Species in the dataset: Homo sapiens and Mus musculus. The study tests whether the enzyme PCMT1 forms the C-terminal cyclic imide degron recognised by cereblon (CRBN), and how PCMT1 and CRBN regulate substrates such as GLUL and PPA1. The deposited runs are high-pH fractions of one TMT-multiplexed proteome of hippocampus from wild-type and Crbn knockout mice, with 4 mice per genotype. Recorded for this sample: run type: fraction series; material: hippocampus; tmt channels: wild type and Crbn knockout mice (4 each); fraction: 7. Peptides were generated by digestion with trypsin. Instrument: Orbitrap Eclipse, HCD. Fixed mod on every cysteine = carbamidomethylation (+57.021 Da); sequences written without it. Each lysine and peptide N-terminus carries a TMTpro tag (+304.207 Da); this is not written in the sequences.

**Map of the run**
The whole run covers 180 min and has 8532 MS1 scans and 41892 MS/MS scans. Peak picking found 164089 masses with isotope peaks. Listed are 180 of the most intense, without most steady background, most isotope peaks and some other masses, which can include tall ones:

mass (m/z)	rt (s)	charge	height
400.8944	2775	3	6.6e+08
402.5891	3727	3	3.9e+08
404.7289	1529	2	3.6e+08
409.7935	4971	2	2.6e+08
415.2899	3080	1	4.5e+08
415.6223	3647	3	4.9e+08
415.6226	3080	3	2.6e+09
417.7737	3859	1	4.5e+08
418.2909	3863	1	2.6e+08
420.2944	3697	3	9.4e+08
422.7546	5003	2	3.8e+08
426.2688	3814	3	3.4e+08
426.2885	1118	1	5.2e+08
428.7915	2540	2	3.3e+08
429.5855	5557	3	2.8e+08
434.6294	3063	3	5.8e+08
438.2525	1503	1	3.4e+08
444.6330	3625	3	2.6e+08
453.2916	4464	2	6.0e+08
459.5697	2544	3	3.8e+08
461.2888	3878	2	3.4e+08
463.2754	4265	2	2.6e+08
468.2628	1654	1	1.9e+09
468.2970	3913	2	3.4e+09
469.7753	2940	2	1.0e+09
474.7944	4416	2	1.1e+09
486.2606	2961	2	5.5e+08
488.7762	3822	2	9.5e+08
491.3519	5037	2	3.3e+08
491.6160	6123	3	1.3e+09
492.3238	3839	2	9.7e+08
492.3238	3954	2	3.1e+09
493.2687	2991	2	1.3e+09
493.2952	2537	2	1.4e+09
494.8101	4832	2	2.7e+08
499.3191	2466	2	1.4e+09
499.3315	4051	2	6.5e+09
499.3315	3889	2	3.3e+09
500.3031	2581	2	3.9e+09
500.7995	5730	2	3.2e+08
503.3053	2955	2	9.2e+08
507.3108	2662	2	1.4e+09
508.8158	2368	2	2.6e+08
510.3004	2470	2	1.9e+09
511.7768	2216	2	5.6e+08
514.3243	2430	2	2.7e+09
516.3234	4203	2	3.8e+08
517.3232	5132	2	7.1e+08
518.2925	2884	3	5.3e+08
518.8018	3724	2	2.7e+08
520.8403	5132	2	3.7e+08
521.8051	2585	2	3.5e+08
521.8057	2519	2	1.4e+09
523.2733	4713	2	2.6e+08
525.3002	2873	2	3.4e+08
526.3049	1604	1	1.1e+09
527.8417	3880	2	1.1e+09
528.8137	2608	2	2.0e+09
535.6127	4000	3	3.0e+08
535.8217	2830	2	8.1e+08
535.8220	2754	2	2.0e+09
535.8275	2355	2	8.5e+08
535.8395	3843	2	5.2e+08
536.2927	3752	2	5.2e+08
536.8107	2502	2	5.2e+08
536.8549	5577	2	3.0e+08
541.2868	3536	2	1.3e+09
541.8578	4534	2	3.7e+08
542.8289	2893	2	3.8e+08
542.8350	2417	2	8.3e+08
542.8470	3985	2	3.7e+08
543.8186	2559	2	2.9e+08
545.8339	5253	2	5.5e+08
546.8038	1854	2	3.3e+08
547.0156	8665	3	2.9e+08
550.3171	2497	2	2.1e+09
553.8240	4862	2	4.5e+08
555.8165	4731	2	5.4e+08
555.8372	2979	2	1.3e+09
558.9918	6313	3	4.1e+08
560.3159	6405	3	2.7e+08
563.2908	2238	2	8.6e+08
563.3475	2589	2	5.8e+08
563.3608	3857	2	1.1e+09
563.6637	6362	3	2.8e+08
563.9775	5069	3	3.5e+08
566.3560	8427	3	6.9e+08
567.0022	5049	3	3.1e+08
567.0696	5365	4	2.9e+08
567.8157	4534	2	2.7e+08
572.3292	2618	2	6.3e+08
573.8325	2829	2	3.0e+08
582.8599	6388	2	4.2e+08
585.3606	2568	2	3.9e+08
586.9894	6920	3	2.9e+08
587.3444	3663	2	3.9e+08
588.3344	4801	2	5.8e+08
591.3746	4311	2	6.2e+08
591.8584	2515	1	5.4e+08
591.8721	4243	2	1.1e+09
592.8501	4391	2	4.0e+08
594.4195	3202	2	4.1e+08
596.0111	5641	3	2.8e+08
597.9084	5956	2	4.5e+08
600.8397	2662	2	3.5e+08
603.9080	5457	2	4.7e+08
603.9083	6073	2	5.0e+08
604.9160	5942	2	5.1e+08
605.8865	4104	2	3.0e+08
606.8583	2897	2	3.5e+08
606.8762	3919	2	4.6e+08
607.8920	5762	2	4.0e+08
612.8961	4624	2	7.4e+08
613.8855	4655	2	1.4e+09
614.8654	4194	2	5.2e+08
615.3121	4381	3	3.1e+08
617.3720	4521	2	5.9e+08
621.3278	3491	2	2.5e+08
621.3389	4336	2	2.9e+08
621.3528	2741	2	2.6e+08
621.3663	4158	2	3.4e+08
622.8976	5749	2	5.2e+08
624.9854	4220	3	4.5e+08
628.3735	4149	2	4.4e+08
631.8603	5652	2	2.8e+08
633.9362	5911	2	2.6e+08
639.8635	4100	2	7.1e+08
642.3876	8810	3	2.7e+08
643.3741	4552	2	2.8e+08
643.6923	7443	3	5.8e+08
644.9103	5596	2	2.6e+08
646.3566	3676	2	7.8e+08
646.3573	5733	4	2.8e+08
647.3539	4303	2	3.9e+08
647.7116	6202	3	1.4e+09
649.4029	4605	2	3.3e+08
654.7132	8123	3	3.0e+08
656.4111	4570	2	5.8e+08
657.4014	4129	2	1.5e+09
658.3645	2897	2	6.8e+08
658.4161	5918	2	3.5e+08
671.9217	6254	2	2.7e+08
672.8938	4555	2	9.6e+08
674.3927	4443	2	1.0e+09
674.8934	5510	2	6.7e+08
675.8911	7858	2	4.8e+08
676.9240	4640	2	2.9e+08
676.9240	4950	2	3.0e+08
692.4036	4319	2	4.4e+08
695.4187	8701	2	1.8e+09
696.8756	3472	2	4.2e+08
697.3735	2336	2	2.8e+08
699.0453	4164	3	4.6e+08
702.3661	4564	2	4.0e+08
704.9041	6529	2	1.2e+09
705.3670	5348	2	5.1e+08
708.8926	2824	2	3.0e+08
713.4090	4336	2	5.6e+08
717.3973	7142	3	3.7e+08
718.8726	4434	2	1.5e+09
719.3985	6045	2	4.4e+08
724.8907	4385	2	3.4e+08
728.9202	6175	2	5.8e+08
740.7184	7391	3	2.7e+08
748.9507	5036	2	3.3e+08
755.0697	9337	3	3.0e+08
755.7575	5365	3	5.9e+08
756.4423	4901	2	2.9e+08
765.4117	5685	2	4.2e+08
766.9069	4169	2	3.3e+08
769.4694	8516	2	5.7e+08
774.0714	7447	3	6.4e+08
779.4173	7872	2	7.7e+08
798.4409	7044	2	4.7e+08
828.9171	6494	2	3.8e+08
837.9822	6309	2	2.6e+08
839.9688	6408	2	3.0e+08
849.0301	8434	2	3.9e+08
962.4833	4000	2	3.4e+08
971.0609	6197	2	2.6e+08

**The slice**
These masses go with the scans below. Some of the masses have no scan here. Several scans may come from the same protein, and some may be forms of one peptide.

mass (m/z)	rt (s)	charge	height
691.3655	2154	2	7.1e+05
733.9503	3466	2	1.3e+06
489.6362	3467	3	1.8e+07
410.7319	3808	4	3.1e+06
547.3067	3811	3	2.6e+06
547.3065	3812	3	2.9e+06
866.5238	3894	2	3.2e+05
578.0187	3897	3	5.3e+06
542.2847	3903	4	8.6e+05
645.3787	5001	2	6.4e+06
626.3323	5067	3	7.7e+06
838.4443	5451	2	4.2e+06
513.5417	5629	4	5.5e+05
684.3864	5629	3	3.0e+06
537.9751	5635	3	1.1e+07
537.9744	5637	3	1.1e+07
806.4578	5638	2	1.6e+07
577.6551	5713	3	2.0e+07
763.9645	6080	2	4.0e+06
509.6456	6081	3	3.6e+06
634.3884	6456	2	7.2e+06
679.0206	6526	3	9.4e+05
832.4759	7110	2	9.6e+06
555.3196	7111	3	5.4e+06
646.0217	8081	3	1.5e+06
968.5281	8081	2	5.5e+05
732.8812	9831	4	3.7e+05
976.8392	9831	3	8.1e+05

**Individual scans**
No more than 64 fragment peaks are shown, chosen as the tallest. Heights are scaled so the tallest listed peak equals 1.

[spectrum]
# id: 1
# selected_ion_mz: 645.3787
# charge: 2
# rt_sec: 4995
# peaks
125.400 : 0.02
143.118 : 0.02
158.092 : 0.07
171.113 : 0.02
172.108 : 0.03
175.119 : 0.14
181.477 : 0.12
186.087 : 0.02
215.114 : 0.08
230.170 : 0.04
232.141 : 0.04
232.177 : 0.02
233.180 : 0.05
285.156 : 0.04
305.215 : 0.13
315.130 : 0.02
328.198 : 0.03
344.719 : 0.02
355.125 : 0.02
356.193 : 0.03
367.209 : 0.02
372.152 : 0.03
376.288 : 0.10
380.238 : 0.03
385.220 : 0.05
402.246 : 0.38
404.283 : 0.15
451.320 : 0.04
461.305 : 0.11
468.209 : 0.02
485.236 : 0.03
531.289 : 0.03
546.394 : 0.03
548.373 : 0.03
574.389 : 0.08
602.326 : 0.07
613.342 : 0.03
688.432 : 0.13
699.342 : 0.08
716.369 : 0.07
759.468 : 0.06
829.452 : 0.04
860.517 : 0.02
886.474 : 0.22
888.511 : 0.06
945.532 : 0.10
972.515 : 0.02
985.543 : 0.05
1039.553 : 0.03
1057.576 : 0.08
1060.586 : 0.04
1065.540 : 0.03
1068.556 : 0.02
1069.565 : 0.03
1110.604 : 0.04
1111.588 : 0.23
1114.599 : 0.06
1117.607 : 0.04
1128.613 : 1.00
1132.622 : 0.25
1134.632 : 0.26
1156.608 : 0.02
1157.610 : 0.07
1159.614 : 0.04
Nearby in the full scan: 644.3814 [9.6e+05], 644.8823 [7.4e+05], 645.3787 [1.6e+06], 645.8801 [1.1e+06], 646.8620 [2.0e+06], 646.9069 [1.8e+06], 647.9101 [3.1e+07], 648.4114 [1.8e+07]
What each peak is:
y(1) +R: 175.12
y(2) +G: 232.14
y(4) +GL: 402.25
y(5) +E: 531.29
y(6) +A: 602.33
y(7) +N: 716.37
y(8) +I: 829.45
y(9) +G: 886.47
b(1) +V: 404.28
b(2) +G: 461.31
b(3) +I: 574.39
b(4) +N: 688.43
b(5) +A: 759.47
b(6) +E: 888.51
b(7) +G: 945.53
y(1)-17: 158.09
y(2)-17: 215.11
y(3)-17: 328.20
y(4)-17: 385.22
y(7)-17: 699.34
a(1): 376.29
a(3): 546.39
a(6): 860.52
internal-GI-28: 143.12
internal-GI: 171.11
internal-NA: 186.09
internal-GIN: 285.16
internal-NAE: 315.13
internal-GINA: 356.19
internal-NAEG: 372.15
whole tag: 305.22
Peptide call: VGINAEGLGR - high, 99%
Protein: Synaptotagmin-6 (Syt6, Q9R0N8)

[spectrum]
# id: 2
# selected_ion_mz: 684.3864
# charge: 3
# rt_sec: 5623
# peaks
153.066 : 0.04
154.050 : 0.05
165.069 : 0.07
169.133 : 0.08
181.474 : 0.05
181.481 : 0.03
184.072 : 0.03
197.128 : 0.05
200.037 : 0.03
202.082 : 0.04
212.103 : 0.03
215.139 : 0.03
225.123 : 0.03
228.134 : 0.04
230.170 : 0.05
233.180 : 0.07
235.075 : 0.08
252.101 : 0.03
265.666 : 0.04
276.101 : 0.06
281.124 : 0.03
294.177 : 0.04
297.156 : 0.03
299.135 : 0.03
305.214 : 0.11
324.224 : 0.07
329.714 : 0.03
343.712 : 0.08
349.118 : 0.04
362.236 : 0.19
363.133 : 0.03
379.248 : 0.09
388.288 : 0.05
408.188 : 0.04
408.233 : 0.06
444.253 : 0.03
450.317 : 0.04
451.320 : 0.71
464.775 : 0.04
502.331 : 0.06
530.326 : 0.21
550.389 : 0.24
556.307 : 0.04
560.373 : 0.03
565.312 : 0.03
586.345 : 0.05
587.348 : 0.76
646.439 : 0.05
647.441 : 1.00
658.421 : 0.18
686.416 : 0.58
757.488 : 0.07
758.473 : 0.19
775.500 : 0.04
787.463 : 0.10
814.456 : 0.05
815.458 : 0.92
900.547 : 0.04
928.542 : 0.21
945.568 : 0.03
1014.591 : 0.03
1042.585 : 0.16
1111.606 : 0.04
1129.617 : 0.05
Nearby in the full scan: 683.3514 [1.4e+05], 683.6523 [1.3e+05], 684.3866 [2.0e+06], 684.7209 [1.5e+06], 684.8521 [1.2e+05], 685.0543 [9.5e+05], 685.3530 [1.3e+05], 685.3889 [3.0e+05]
What each peak is:
y(1) +K: 451.32
y(2) +V: 550.39
y(3) +P: 647.44
y(3)^2: 324.22
y(4) +Q: 775.50
b(1) +G: 362.24
b(3) +PA: 530.33
b(4) +G: 587.35
b(5) +V: 686.42
b(6) +E: 815.46
b(7) +L: 928.54
b(8) +N: 1042.59
b(9) +S: 1129.62
y(4)-18: 757.49
y(4)-17: 758.47
y(6)-64: 945.57
b(9)-18: 1111.61
a(3): 502.33
a(5): 658.42
a(6): 787.46
a(7): 900.55
a(8): 1014.59
internal-PV-28: 169.13
internal-NS-18: 184.07
internal-PV: 197.13
internal-NS: 202.08
internal-LN: 228.13
internal-SM[Oxidation]: 235.08
internal-M[Oxidation]Q: 276.10
internal-NSM[Oxidation]: 349.12
internal-SM[Oxidation]Q: 363.13
whole tag: 305.21
Peptide call: GPAGVELNSM[Oxidation]QPVK - high, 99%
Protein: Solute carrier family 2, facilitated glucose transporter member 3 (Slc2a3, P32037)

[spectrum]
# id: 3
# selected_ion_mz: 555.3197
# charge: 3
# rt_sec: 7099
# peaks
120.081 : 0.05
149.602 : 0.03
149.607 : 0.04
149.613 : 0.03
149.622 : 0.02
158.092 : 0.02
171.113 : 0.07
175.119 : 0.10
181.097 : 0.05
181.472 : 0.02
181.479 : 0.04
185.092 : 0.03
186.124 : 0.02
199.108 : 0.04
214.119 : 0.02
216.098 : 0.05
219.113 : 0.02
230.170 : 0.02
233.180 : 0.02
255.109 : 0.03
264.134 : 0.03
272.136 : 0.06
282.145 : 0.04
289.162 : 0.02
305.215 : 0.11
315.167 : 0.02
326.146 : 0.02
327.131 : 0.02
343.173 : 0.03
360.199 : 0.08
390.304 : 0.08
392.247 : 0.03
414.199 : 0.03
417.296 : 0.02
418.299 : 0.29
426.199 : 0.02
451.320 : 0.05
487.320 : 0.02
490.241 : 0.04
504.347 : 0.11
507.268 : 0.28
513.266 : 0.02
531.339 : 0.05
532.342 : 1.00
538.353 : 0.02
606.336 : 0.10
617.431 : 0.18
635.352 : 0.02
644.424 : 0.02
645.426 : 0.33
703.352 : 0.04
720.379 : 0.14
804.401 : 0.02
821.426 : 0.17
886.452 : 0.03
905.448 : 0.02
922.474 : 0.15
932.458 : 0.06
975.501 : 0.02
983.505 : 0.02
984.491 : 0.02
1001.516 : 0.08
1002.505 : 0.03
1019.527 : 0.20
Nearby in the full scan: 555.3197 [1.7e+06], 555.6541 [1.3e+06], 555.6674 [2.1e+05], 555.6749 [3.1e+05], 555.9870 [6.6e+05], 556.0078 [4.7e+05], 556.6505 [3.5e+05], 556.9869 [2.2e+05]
What each peak is:
y(1) +R: 175.12
y(2) +N: 289.16
y(3) +A: 360.20
y(4) +F: 507.27
y(5) +V: 606.34
y(6) +N: 720.38
y(7) +T: 821.43
y(8) +T: 922.47
y(9) +P: 1019.53
b(1) +L: 418.30
b(2) +N: 532.34
b(3) +I: 645.43
y(1)-17: 158.09
y(2)-17: 272.14
y(3)-17: 343.17
y(4)-17: 490.24
y(6)-17: 703.35
y(7)-17: 804.40
y(8)-17: 905.45
y(9)-18: 1001.52
y(9)-17: 1002.51
a(1): 390.30
a(2): 504.35
a(3): 617.43
internal-PT-28: 171.11
internal-PT-18: 181.10
internal-NV-28: 186.12
internal-PT: 199.11
internal-NV: 214.12
internal-TN: 216.10
internal-FA: 219.11
internal-TNV: 315.17
internal-PTTN: 414.20
internal-PTTNV: 513.27
imm(F): 120.08
whole tag: 305.22
Peptide call: LNIPTTNVFANR - high, 99%
Protein: Phosphoserine phosphatase (Psph, Q99LS3)

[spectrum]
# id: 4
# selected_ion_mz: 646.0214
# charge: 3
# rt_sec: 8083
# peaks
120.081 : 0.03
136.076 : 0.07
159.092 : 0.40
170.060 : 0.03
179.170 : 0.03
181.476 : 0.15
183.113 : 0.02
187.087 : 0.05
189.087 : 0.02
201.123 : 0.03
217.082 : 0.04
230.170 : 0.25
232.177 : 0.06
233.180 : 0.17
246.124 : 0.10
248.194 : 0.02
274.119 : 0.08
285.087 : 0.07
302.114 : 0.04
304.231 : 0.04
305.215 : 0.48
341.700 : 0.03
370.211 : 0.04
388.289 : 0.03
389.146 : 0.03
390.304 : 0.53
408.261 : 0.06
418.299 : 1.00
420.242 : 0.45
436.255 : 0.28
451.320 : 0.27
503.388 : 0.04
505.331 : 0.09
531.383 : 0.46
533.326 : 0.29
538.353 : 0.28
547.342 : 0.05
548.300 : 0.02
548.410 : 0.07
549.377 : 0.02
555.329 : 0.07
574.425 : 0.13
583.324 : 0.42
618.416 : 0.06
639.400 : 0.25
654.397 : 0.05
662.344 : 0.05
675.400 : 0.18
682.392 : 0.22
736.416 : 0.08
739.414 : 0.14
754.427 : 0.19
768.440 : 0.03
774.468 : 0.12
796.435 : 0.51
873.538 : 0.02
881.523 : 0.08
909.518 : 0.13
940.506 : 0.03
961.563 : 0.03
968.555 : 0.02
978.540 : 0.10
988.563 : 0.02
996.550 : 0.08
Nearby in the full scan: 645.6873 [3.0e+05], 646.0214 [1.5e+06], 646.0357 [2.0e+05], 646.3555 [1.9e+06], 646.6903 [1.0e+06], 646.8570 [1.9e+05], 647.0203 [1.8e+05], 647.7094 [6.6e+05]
What each peak is:
y(1) +K: 451.32
y(2) +S: 538.35
y(3) +T: 639.40
y(4) +D: 754.43
y(5) +W: 940.51
b(1) +M: 436.26
b(2) +F: 583.32
b(3) +V: 682.39
b(4) +G: 739.41
b(5) +G: 796.44
b(6) +L: 909.52
b(7) +S: 996.55
y(4)-18: 736.42
b(7)-18: 978.54
a(1): 408.26
a(2): 555.33
a(3): 654.40
a(5): 768.44
a(6): 881.52
a(7): 968.56
internal-SWD: 389.15
imm(F): 120.08
imm(W): 159.09
whole tag: 305.22
Peptide call: MFVGGLSWDTSK - high, 99%
Protein: Heterogeneous nuclear ribonucleoprotein A/B (Hnrnpab, Q99020)

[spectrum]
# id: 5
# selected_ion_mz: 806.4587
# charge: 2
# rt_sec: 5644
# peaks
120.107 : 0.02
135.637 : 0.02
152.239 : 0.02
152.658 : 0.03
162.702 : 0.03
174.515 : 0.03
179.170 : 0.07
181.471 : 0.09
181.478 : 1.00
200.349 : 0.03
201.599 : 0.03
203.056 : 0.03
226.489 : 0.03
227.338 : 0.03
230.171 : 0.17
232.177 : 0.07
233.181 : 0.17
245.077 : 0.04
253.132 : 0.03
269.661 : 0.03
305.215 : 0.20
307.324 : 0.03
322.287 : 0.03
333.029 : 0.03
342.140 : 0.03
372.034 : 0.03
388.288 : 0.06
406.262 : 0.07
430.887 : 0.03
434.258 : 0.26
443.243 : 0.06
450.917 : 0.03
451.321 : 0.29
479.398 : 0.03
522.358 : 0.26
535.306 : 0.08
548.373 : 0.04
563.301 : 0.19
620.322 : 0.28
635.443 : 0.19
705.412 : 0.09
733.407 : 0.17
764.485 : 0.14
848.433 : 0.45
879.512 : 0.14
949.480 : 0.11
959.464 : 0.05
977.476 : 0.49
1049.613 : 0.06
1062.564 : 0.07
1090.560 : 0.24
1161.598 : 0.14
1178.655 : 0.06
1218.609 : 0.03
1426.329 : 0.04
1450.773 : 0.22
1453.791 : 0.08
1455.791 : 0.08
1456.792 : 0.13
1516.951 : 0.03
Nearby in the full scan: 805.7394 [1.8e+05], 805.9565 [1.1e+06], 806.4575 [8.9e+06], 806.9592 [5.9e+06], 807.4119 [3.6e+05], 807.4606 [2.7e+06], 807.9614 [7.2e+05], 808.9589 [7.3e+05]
What each peak is:
y(1) +K: 451.32
y(2) +A: 522.36
y(3) +L: 635.44
y(4) +E: 764.49
y(5) +D: 879.51
y(7) +GI: 1049.61
y(8) +E: 1178.66
b(1) +E: 434.26
b(2) +E: 563.30
b(3) +G: 620.32
b(4) +I: 733.41
b(5) +D: 848.43
b(6) +E: 977.48
b(7) +L: 1090.56
b(8) +A: 1161.60
b(6)-18: 959.46
a(1): 406.26
a(2): 535.31
a(4): 705.41
a(6): 949.48
a(7): 1062.56
internal-DE: 245.08
whole tag: 305.22
Peptide call: EEGIDELAK - high, 99%
Protein: Phosphoserine phosphatase (Psph, Q99LS3)

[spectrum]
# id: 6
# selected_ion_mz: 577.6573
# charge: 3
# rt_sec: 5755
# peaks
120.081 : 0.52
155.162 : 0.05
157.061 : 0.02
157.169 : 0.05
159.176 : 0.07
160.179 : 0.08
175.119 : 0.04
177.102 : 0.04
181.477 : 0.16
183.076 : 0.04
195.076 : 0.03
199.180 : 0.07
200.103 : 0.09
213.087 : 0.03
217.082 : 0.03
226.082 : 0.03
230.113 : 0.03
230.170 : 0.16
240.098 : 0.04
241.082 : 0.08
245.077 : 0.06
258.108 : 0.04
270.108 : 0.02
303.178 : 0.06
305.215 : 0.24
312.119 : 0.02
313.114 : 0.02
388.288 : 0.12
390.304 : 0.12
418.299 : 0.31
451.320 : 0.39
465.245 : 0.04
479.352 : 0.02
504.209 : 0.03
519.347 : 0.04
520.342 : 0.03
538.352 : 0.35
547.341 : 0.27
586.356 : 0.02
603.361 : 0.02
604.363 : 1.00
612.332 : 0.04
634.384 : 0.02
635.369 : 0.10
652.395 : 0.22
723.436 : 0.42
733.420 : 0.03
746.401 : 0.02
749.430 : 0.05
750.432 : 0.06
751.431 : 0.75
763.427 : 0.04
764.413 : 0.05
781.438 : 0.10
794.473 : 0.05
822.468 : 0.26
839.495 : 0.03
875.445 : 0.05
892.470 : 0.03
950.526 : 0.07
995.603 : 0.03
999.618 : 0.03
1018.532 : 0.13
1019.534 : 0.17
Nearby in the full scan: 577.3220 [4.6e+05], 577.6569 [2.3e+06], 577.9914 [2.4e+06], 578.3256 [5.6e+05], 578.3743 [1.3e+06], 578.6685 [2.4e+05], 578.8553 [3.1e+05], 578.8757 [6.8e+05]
What each peak is:
y(1) +K: 451.32
y(2) +S: 538.35
y(3) +N: 652.40
y(4) +E: 781.44
b(1) +L: 418.30
b(2) +E: 547.34
b(3) +G: 604.36
b(4) +F: 751.43
b(5) +A: 822.47
b(6) +Q: 950.53
y(2)-18: 520.34
y(3)-18: 634.38
y(3)-17: 635.37
y(4)-18: 763.43
y(4)-17: 764.41
y(5)-17: 892.47
b(3)-18: 586.36
b(4)-18: 733.42
a(1): 390.30
a(2): 519.35
a(4): 723.44
a(5): 794.47
internal-AQ: 200.10
internal-QE-28: 230.11
internal-QE-18: 240.10
internal-QE: 258.11
imm(F): 120.08
whole tag: 305.22
Peptide call: LEGFAQENSK - high, 99%
Protein: Metabotropic glutamate receptor 5 (Grm5, Q3UVX5)

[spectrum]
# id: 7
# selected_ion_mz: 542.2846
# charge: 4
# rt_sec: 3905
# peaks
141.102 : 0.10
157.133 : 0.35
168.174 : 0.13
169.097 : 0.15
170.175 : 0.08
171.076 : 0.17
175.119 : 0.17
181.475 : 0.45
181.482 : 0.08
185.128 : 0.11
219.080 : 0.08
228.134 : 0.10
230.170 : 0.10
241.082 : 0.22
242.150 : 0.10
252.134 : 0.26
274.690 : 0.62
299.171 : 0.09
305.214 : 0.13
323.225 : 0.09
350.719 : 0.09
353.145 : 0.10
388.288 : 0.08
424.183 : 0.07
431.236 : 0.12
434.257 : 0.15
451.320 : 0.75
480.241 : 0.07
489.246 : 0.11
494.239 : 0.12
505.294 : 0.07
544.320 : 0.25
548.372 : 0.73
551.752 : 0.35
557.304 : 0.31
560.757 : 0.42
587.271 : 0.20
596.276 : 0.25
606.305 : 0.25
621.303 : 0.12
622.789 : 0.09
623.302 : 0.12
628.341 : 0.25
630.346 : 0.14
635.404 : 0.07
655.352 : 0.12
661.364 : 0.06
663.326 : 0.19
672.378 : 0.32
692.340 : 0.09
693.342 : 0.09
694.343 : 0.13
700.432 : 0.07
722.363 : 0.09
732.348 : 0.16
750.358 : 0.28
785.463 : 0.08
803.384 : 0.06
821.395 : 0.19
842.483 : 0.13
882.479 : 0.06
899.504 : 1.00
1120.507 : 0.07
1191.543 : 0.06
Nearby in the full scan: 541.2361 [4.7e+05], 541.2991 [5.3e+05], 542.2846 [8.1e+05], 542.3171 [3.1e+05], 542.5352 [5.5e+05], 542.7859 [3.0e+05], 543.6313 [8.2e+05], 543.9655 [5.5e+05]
What each peak is: nothing assigned
Peptide call: no confident match

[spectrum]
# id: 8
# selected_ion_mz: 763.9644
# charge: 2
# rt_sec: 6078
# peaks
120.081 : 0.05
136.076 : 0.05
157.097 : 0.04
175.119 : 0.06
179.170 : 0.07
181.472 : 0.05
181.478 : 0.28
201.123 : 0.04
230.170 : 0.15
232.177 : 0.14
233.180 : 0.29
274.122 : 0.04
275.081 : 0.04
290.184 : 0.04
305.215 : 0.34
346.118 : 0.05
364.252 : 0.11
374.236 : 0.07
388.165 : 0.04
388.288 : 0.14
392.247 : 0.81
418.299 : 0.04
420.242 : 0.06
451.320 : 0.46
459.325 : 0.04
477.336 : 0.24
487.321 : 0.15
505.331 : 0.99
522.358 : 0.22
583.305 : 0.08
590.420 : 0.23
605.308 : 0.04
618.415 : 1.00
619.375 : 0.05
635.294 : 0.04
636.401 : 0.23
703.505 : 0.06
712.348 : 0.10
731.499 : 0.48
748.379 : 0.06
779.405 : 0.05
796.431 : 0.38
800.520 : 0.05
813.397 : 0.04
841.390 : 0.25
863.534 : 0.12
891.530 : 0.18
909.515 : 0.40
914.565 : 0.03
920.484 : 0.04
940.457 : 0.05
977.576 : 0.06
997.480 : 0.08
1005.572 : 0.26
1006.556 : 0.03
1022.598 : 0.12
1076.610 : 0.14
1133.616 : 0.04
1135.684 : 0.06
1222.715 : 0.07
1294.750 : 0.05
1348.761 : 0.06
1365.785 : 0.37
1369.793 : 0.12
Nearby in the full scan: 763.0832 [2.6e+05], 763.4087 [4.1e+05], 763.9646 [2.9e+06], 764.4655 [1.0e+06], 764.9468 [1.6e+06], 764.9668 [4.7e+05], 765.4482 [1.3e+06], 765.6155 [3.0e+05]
What each peak is:
y(1) +K: 451.32
y(2) +A: 522.36
y(3) +N: 636.40
y(4) +C: 796.43
y(5) +L: 909.52
y(6) +I: 1022.60
y(7) +L: 1135.68
b(1) +S: 392.25
b(2) +L: 505.33
b(3) +I: 618.42
b(4) +L: 731.50
b(5) +C: 891.53
b(6) +N: 1005.57
b(7) +A: 1076.61
y(3)-17: 619.38
y(4)-17: 779.41
b(2)-18: 487.32
a(1): 364.25
a(2): 477.34
a(3): 590.42
a(4): 703.51
a(5): 863.53
a(6): 977.58
internal-LC: 274.12
internal-CN: 275.08
internal-CNA: 346.12
internal-LCN: 388.17
whole tag: 305.22
Peptide call: SLILCNAK - high, 99%
Protein: Pro-interleukin-16 (Il16, O54824)

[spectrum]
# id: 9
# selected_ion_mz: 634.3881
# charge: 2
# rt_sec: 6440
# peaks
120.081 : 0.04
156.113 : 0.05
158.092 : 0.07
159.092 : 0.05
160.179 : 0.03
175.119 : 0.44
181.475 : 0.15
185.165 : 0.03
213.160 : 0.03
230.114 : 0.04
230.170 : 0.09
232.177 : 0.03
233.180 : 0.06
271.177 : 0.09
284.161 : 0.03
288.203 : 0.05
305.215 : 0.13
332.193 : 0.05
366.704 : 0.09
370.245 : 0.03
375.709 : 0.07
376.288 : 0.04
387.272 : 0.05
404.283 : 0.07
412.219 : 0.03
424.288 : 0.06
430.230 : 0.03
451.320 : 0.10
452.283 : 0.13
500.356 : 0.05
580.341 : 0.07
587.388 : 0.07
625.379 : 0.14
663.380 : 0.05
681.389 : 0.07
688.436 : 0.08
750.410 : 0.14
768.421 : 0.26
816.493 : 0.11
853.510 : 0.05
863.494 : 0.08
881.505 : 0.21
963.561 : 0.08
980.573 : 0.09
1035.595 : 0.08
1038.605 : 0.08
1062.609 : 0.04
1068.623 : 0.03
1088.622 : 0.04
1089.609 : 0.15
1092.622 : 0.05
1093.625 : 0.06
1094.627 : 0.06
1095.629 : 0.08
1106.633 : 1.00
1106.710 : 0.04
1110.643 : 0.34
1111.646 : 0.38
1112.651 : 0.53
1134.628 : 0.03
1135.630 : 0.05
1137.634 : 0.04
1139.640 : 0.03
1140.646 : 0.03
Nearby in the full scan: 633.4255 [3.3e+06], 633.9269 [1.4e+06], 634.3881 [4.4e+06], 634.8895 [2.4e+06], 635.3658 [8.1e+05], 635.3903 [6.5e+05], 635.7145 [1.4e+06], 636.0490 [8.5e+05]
What each peak is:
y(1) +R: 175.12
y(2) +L: 288.20
y(3) +V: 387.27
y(4) +L: 500.36
y(5) +S: 587.39
y(6) +T: 688.44
y(7) +Q: 816.49
b(1) +F: 452.28
b(2) +Q: 580.34
b(3) +T: 681.39
b(4) +S: 768.42
b(5) +L: 881.51
b(6) +V: 980.57
y(1)-17: 158.09
y(2)-17: 271.18
y(3)-17: 370.25
b(3)-18: 663.38
b(4)-18: 750.41
b(5)-18: 863.49
a(1): 424.29
a(5): 853.51
prec-18^2: 625.38
internal-QTSL: 430.23
imm(F): 120.08
whole tag: 305.22
Peptide call: FQTSLVLR - high, 99%
Protein: Plakophilin-4 (Pkp4, Q68FH0)

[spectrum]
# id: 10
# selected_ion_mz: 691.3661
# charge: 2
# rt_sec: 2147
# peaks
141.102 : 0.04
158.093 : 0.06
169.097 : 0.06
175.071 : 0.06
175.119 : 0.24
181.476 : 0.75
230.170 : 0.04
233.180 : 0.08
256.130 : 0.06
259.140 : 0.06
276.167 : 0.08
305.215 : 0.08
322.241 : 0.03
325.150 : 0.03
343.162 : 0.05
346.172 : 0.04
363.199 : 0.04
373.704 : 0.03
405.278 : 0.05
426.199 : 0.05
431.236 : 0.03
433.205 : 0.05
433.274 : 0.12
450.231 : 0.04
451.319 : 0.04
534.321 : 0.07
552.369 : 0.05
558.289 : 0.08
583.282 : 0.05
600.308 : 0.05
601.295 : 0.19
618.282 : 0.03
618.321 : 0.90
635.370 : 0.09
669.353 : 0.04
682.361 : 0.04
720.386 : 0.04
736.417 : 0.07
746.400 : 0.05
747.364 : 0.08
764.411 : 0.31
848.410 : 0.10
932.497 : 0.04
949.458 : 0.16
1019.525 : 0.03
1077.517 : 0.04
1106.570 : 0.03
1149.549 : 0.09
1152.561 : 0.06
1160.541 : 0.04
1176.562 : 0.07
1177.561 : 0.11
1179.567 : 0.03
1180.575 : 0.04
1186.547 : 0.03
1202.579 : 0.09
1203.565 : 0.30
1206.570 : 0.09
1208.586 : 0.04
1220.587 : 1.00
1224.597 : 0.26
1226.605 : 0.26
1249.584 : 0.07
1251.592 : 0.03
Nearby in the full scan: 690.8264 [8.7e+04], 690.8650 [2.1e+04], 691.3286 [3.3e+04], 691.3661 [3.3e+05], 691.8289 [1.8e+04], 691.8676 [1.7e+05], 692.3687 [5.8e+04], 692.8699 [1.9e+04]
What each peak is:
y(1) +R: 175.12
y(2) +T: 276.17
y(3) +S: 363.20
y(4) +S: 450.23
y(6) +PA: 618.32
y(7) +E: 747.36
y(8) +T: 848.41
y(9) +T: 949.46
b(1) +Q: 433.27
b(2) +T: 534.32
b(3) +T: 635.37
b(4) +E: 764.41
b(6) +PA: 932.50
b(7) +S: 1019.53
b(8) +S: 1106.57
y(1)-17: 158.09
y(2)-17: 259.14
y(3)-17: 346.17
y(4)-17: 433.21
y(6)-18: 600.31
y(6)-17: 601.30
b(4)-18: 746.40
a(1): 405.28
a(4): 736.42
prec-18^2: 682.36
internal-PAS: 256.13
internal-PASS: 343.16
whole tag: 305.22
Peptide call: QTTEPASSTR - high, 99%
Protein: Synaptotagmin-6 (Syt6, Q9R0N8)

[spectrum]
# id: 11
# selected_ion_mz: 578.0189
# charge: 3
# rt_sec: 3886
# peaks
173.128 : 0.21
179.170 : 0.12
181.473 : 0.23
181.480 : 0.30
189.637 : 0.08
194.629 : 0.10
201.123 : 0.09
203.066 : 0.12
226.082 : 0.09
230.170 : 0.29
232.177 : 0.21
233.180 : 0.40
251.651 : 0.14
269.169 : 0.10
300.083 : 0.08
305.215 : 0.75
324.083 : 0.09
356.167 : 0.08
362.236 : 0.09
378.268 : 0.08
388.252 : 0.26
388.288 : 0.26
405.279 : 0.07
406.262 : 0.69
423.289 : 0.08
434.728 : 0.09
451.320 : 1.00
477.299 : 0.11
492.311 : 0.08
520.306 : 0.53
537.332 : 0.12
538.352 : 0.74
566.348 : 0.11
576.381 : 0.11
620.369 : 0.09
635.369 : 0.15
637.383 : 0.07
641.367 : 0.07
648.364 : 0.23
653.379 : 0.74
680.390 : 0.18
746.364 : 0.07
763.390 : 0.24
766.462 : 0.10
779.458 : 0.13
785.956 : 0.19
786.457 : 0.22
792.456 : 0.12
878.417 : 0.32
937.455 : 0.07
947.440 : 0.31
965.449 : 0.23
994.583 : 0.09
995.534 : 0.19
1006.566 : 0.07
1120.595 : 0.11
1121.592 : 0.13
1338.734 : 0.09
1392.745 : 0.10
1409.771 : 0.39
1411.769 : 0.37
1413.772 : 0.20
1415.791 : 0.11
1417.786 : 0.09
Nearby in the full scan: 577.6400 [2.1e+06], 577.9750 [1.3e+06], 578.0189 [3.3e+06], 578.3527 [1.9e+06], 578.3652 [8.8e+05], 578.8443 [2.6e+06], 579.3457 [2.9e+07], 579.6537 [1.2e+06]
What each peak is:
y(1) +K: 451.32
y(2) +D: 566.35
y(3) +N: 680.39
y(4) +V: 779.46
y(6) +SE: 995.53
b(3)^2 +KSE: 477.30
b(6)^2 +VND: 641.37
whole tag: 305.22
Peptide call: KSEVNDK - fairly high, 90%
Protein: Structural maintenance of chromosomes protein 1A (Smc1a, Q9CU62)
Looks chimeric with: TNQDDSLDSK, charge 3, m/z 577.64; its peaks: b(2) 520.31, y(2) 538.35, b(3) 648.36, y(3) 653.38, b(4) 763.39, y(4) 766.46, b(5) 878.42, b(6) 965.45

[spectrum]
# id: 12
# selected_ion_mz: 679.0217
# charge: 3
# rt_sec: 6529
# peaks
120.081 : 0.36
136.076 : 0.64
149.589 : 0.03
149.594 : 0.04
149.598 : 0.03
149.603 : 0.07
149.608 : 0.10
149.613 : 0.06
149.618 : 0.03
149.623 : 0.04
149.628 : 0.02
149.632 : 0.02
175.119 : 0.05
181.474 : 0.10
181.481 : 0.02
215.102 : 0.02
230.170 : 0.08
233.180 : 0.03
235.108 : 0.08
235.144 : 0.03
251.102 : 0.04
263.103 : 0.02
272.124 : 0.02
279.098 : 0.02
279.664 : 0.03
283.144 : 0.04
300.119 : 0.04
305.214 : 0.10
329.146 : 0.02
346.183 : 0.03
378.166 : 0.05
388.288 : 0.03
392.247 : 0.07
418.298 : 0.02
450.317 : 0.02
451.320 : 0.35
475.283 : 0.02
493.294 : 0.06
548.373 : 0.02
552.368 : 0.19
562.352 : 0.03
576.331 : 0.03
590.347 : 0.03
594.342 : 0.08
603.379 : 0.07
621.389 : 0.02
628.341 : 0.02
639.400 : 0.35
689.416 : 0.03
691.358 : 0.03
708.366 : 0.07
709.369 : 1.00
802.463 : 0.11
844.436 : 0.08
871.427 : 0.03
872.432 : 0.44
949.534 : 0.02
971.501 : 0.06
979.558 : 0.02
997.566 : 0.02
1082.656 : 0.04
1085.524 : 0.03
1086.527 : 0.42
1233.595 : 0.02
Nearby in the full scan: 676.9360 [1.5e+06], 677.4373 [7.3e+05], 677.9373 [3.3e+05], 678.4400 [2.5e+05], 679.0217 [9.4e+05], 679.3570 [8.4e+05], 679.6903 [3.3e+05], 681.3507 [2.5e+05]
What each peak is:
y(1) +K: 451.32
y(2) +T: 552.37
y(3) +S: 639.40
y(4) +Y: 802.46
y(5) +F: 949.53
b(1) +S: 392.25
b(2) +T: 493.29
b(3) +T: 594.34
b(4) +N[Deamidated]: 709.37
b(5) +Y: 872.43
b(6) +V: 971.50
b(7) +D: 1086.53
b(8) +F: 1233.60
y(3)-18: 621.39
b(2)-18: 475.28
b(3)-18: 576.33
b(4)-18: 691.36
a(5): 844.44
internal-VD: 215.10
internal-DF-28: 235.11
internal-YS: 251.10
internal-DF: 263.10
internal-N[Deamidated]Y: 279.10
internal-N[Deamidated]YV: 378.17
imm(F): 120.08
imm(Y): 136.08
whole tag: 305.21
Peptide call: STTN[Deamidated]YVDFYSTK - high, 99%
Protein: Plakophilin-4 (Pkp4, Q68FH0)

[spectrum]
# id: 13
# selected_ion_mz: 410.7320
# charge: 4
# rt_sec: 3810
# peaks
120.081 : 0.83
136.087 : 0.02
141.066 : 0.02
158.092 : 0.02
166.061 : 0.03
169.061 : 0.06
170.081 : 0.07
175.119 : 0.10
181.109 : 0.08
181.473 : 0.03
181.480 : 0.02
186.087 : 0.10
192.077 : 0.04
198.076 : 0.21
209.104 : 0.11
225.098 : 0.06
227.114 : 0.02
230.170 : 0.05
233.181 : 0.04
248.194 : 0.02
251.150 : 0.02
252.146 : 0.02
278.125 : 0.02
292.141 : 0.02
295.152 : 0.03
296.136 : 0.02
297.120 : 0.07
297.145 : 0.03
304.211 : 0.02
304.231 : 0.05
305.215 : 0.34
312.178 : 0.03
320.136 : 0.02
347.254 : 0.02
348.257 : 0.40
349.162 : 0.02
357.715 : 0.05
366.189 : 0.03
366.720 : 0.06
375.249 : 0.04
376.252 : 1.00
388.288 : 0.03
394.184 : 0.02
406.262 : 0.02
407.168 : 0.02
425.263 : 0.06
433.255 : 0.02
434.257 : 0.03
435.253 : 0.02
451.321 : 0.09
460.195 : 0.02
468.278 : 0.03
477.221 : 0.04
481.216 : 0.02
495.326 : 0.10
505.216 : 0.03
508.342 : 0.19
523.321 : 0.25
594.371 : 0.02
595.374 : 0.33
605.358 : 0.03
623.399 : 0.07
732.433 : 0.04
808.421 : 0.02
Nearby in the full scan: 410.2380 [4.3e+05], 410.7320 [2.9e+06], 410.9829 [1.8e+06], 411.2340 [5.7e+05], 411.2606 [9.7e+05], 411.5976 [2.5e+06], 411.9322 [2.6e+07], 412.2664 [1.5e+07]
What each peak is:
y(1) +K: 451.32
y(2) +G: 508.34
y(3) +S: 595.37
y(4) +H: 732.43
y(4)^2: 366.72
b(1) +A: 376.25
b(2) +F: 523.32
y(4)-18^2: 357.72
a(1): 348.26
a(2): 495.33
internal-GQ-28: 158.09
internal-AH-28: 181.11
internal-GQ: 186.09
internal-AH: 209.10
internal-HS: 225.10
internal-AHS-18: 278.13
internal-AHS: 296.14
internal-GQAH: 394.18
imm(F): 120.08
whole tag: 305.22
Peptide call: AFEGQAHSGK - high, 99%
Protein: Solute carrier family 2, facilitated glucose transporter member 3 (Slc2a3, P32037)

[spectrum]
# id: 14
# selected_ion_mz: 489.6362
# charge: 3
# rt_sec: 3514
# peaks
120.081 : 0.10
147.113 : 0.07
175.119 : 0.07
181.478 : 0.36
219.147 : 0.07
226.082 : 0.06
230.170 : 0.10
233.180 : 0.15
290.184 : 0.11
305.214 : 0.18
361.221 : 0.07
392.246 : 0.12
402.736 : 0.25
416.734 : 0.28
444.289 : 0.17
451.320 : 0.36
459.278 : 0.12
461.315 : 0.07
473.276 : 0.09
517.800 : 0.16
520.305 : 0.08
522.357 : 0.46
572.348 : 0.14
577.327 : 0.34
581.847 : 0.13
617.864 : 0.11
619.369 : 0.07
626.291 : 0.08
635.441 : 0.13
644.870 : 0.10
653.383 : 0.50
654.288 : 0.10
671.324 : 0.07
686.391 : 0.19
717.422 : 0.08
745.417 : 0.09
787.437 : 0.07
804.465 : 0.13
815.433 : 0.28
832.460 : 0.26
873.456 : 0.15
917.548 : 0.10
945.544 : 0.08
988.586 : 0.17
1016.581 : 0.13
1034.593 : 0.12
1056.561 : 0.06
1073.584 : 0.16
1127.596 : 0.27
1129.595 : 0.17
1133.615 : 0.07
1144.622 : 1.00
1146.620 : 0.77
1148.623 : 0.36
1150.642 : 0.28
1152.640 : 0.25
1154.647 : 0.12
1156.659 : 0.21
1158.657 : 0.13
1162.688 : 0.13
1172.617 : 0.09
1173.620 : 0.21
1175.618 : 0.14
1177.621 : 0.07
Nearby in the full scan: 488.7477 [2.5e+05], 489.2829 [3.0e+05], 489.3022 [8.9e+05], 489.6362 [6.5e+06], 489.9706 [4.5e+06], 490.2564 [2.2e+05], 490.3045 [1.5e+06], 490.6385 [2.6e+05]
What each peak is:
y(1) +K: 451.32
y(2) +A: 522.36
y(3) +I: 635.44
b(1) +R: 461.32
b(4) +QNE: 832.46
b(4)^2: 416.73
b(5) +I: 945.54
b(5)^2: 473.28
b(6) +A: 1016.58
b(2)-17: 572.35
b(3)-17: 686.39
b(4)-17: 815.43
a(4): 804.47
a(5): 917.55
a(6): 988.59
whole tag: 305.21
Peptide call: RQNEIAK - high, 98%
Protein: Structural maintenance of chromosomes protein 1A (Smc1a, Q9CU62)

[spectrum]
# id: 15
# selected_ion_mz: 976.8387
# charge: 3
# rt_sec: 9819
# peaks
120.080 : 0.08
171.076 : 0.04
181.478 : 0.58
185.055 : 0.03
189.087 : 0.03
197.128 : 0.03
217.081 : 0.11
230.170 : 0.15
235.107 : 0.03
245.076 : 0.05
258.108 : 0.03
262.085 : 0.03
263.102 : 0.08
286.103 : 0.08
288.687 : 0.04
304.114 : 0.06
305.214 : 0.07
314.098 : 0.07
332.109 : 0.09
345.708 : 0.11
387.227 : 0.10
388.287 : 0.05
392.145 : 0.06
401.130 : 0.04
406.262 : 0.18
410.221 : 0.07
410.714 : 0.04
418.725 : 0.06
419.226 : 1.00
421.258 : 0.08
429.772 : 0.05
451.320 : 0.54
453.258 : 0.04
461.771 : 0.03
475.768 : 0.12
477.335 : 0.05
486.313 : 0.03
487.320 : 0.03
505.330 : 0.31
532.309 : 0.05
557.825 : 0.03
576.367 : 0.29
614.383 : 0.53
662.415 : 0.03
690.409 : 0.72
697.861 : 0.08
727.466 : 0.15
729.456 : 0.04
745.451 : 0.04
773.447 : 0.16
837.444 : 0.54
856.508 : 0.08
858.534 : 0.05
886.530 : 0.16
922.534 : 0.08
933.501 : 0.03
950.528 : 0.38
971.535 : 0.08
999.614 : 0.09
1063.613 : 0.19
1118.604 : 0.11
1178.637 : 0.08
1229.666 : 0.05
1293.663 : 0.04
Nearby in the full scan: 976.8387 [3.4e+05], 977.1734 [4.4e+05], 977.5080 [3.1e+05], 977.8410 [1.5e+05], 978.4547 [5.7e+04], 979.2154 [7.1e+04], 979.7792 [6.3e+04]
What each peak is:
y(1) +K: 451.32
y(2) +Y: 614.38
y(3) +L: 727.47
y(4) +E: 856.51
y(5) +D: 971.54
y(6) +F: 1118.60
b(1) +T: 406.26
b(2) +V: 505.33
b(3) +A: 576.37
b(4) +N: 690.41
b(5) +M[Oxidation]: 837.44
b(6) +L: 950.53
b(7) +I: 1063.61
b(8) +D: 1178.64
b(9) +D: 1293.66
b(2)-18: 487.32
b(5)-64: 773.45
b(6)-64: 886.53
b(6)-17: 933.50
b(7)-64: 999.61
b(9)-64: 1229.67
a(2): 477.34
a(4): 662.42
a(6): 922.53
internal-TS-18: 171.08
internal-TS: 189.09
internal-DT: 217.08
internal-FD-28: 235.11
internal-DE: 245.08
internal-NM[Oxidation]: 262.09
internal-FD: 263.10
internal-DTS-18: 286.10
internal-DTS: 304.11
internal-DDT-18: 314.10
internal-DDT: 332.11
internal-FDE: 392.15
imm(F): 120.08
whole tag: 305.21
Peptide call: TVANM[Oxidation]LIDDTSSEIFDELYK - high, 99%
Protein: Tumor necrosis factor alpha-induced protein 8-like protein 3 (Tnfaip8l3, Q3TBL6)

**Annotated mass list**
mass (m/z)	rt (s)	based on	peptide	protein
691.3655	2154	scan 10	QTTEPASSTR	Syt6
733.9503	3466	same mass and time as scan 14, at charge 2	RQNEIAK	Smc1a
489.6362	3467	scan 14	RQNEIAK	Smc1a
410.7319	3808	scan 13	AFEGQAHSGK	Slc2a3
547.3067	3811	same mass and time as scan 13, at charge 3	AFEGQAHSGK	Slc2a3
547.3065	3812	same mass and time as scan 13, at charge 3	AFEGQAHSGK	Slc2a3
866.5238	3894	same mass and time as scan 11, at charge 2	KSEVNDK	Smc1a
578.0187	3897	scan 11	KSEVNDK	Smc1a
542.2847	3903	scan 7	unlabelled	-
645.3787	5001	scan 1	VGINAEGLGR	Syt6
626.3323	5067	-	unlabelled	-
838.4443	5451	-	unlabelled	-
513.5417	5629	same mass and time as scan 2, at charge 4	GPAGVELNSM[Oxidation]QPVK	Slc2a3
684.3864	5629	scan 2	GPAGVELNSM[Oxidation]QPVK	Slc2a3
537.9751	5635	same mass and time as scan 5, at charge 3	EEGIDELAK	Psph
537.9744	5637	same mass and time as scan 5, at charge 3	EEGIDELAK	Psph
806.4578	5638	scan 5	EEGIDELAK	Psph
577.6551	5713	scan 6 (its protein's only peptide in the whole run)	LEGFAQENSK	Grm5 (rests on one peptide)
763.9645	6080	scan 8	SLILCNAK	Il16
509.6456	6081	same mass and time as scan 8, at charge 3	SLILCNAK	Il16
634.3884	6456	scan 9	FQTSLVLR	Pkp4
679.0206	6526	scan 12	STTN[Deamidated]YVDFYSTK	Pkp4
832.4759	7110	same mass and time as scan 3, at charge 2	LNIPTTNVFANR	Psph
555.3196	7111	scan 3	LNIPTTNVFANR	Psph
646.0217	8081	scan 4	MFVGGLSWDTSK	Hnrnpab
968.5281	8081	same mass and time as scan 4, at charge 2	MFVGGLSWDTSK	Hnrnpab
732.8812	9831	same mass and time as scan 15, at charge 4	TVANM[Oxidation]LIDDTSSEIFDELYK	Tnfaip8l3
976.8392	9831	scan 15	TVANM[Oxidation]LIDDTSSEIFDELYK	Tnfaip8l3

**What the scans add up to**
- Scans 1 and 10: 2 peptides of Synaptotagmin-6 (Syt6, Q9R0N8). These scans cover residues 162-171 and 468-477 of its 511 residues.
- Scans 2 and 13: 2 peptides of Solute carrier family 2, facilitated glucose transporter member 3 (Slc2a3, P32037). These scans cover residues 464-487 of its 493 residues.
- Scans 3 and 5: 2 peptides of Phosphoserine phosphatase (Psph, Q99LS3). These scans cover residues 28-36 and 123-134 of its 225 residues.
- Scans 9 and 12: 2 peptides of Plakophilin-4 (Pkp4, Q68FH0). These scans cover residues 683-690 and 1162-1173 of its 1190 residues.
- Scans 11 and 14: 2 peptides of Structural maintenance of chromosomes protein 1A (Smc1a, Q9CU62). These scans cover residues 799-805 and 881-887 of its 1233 residues.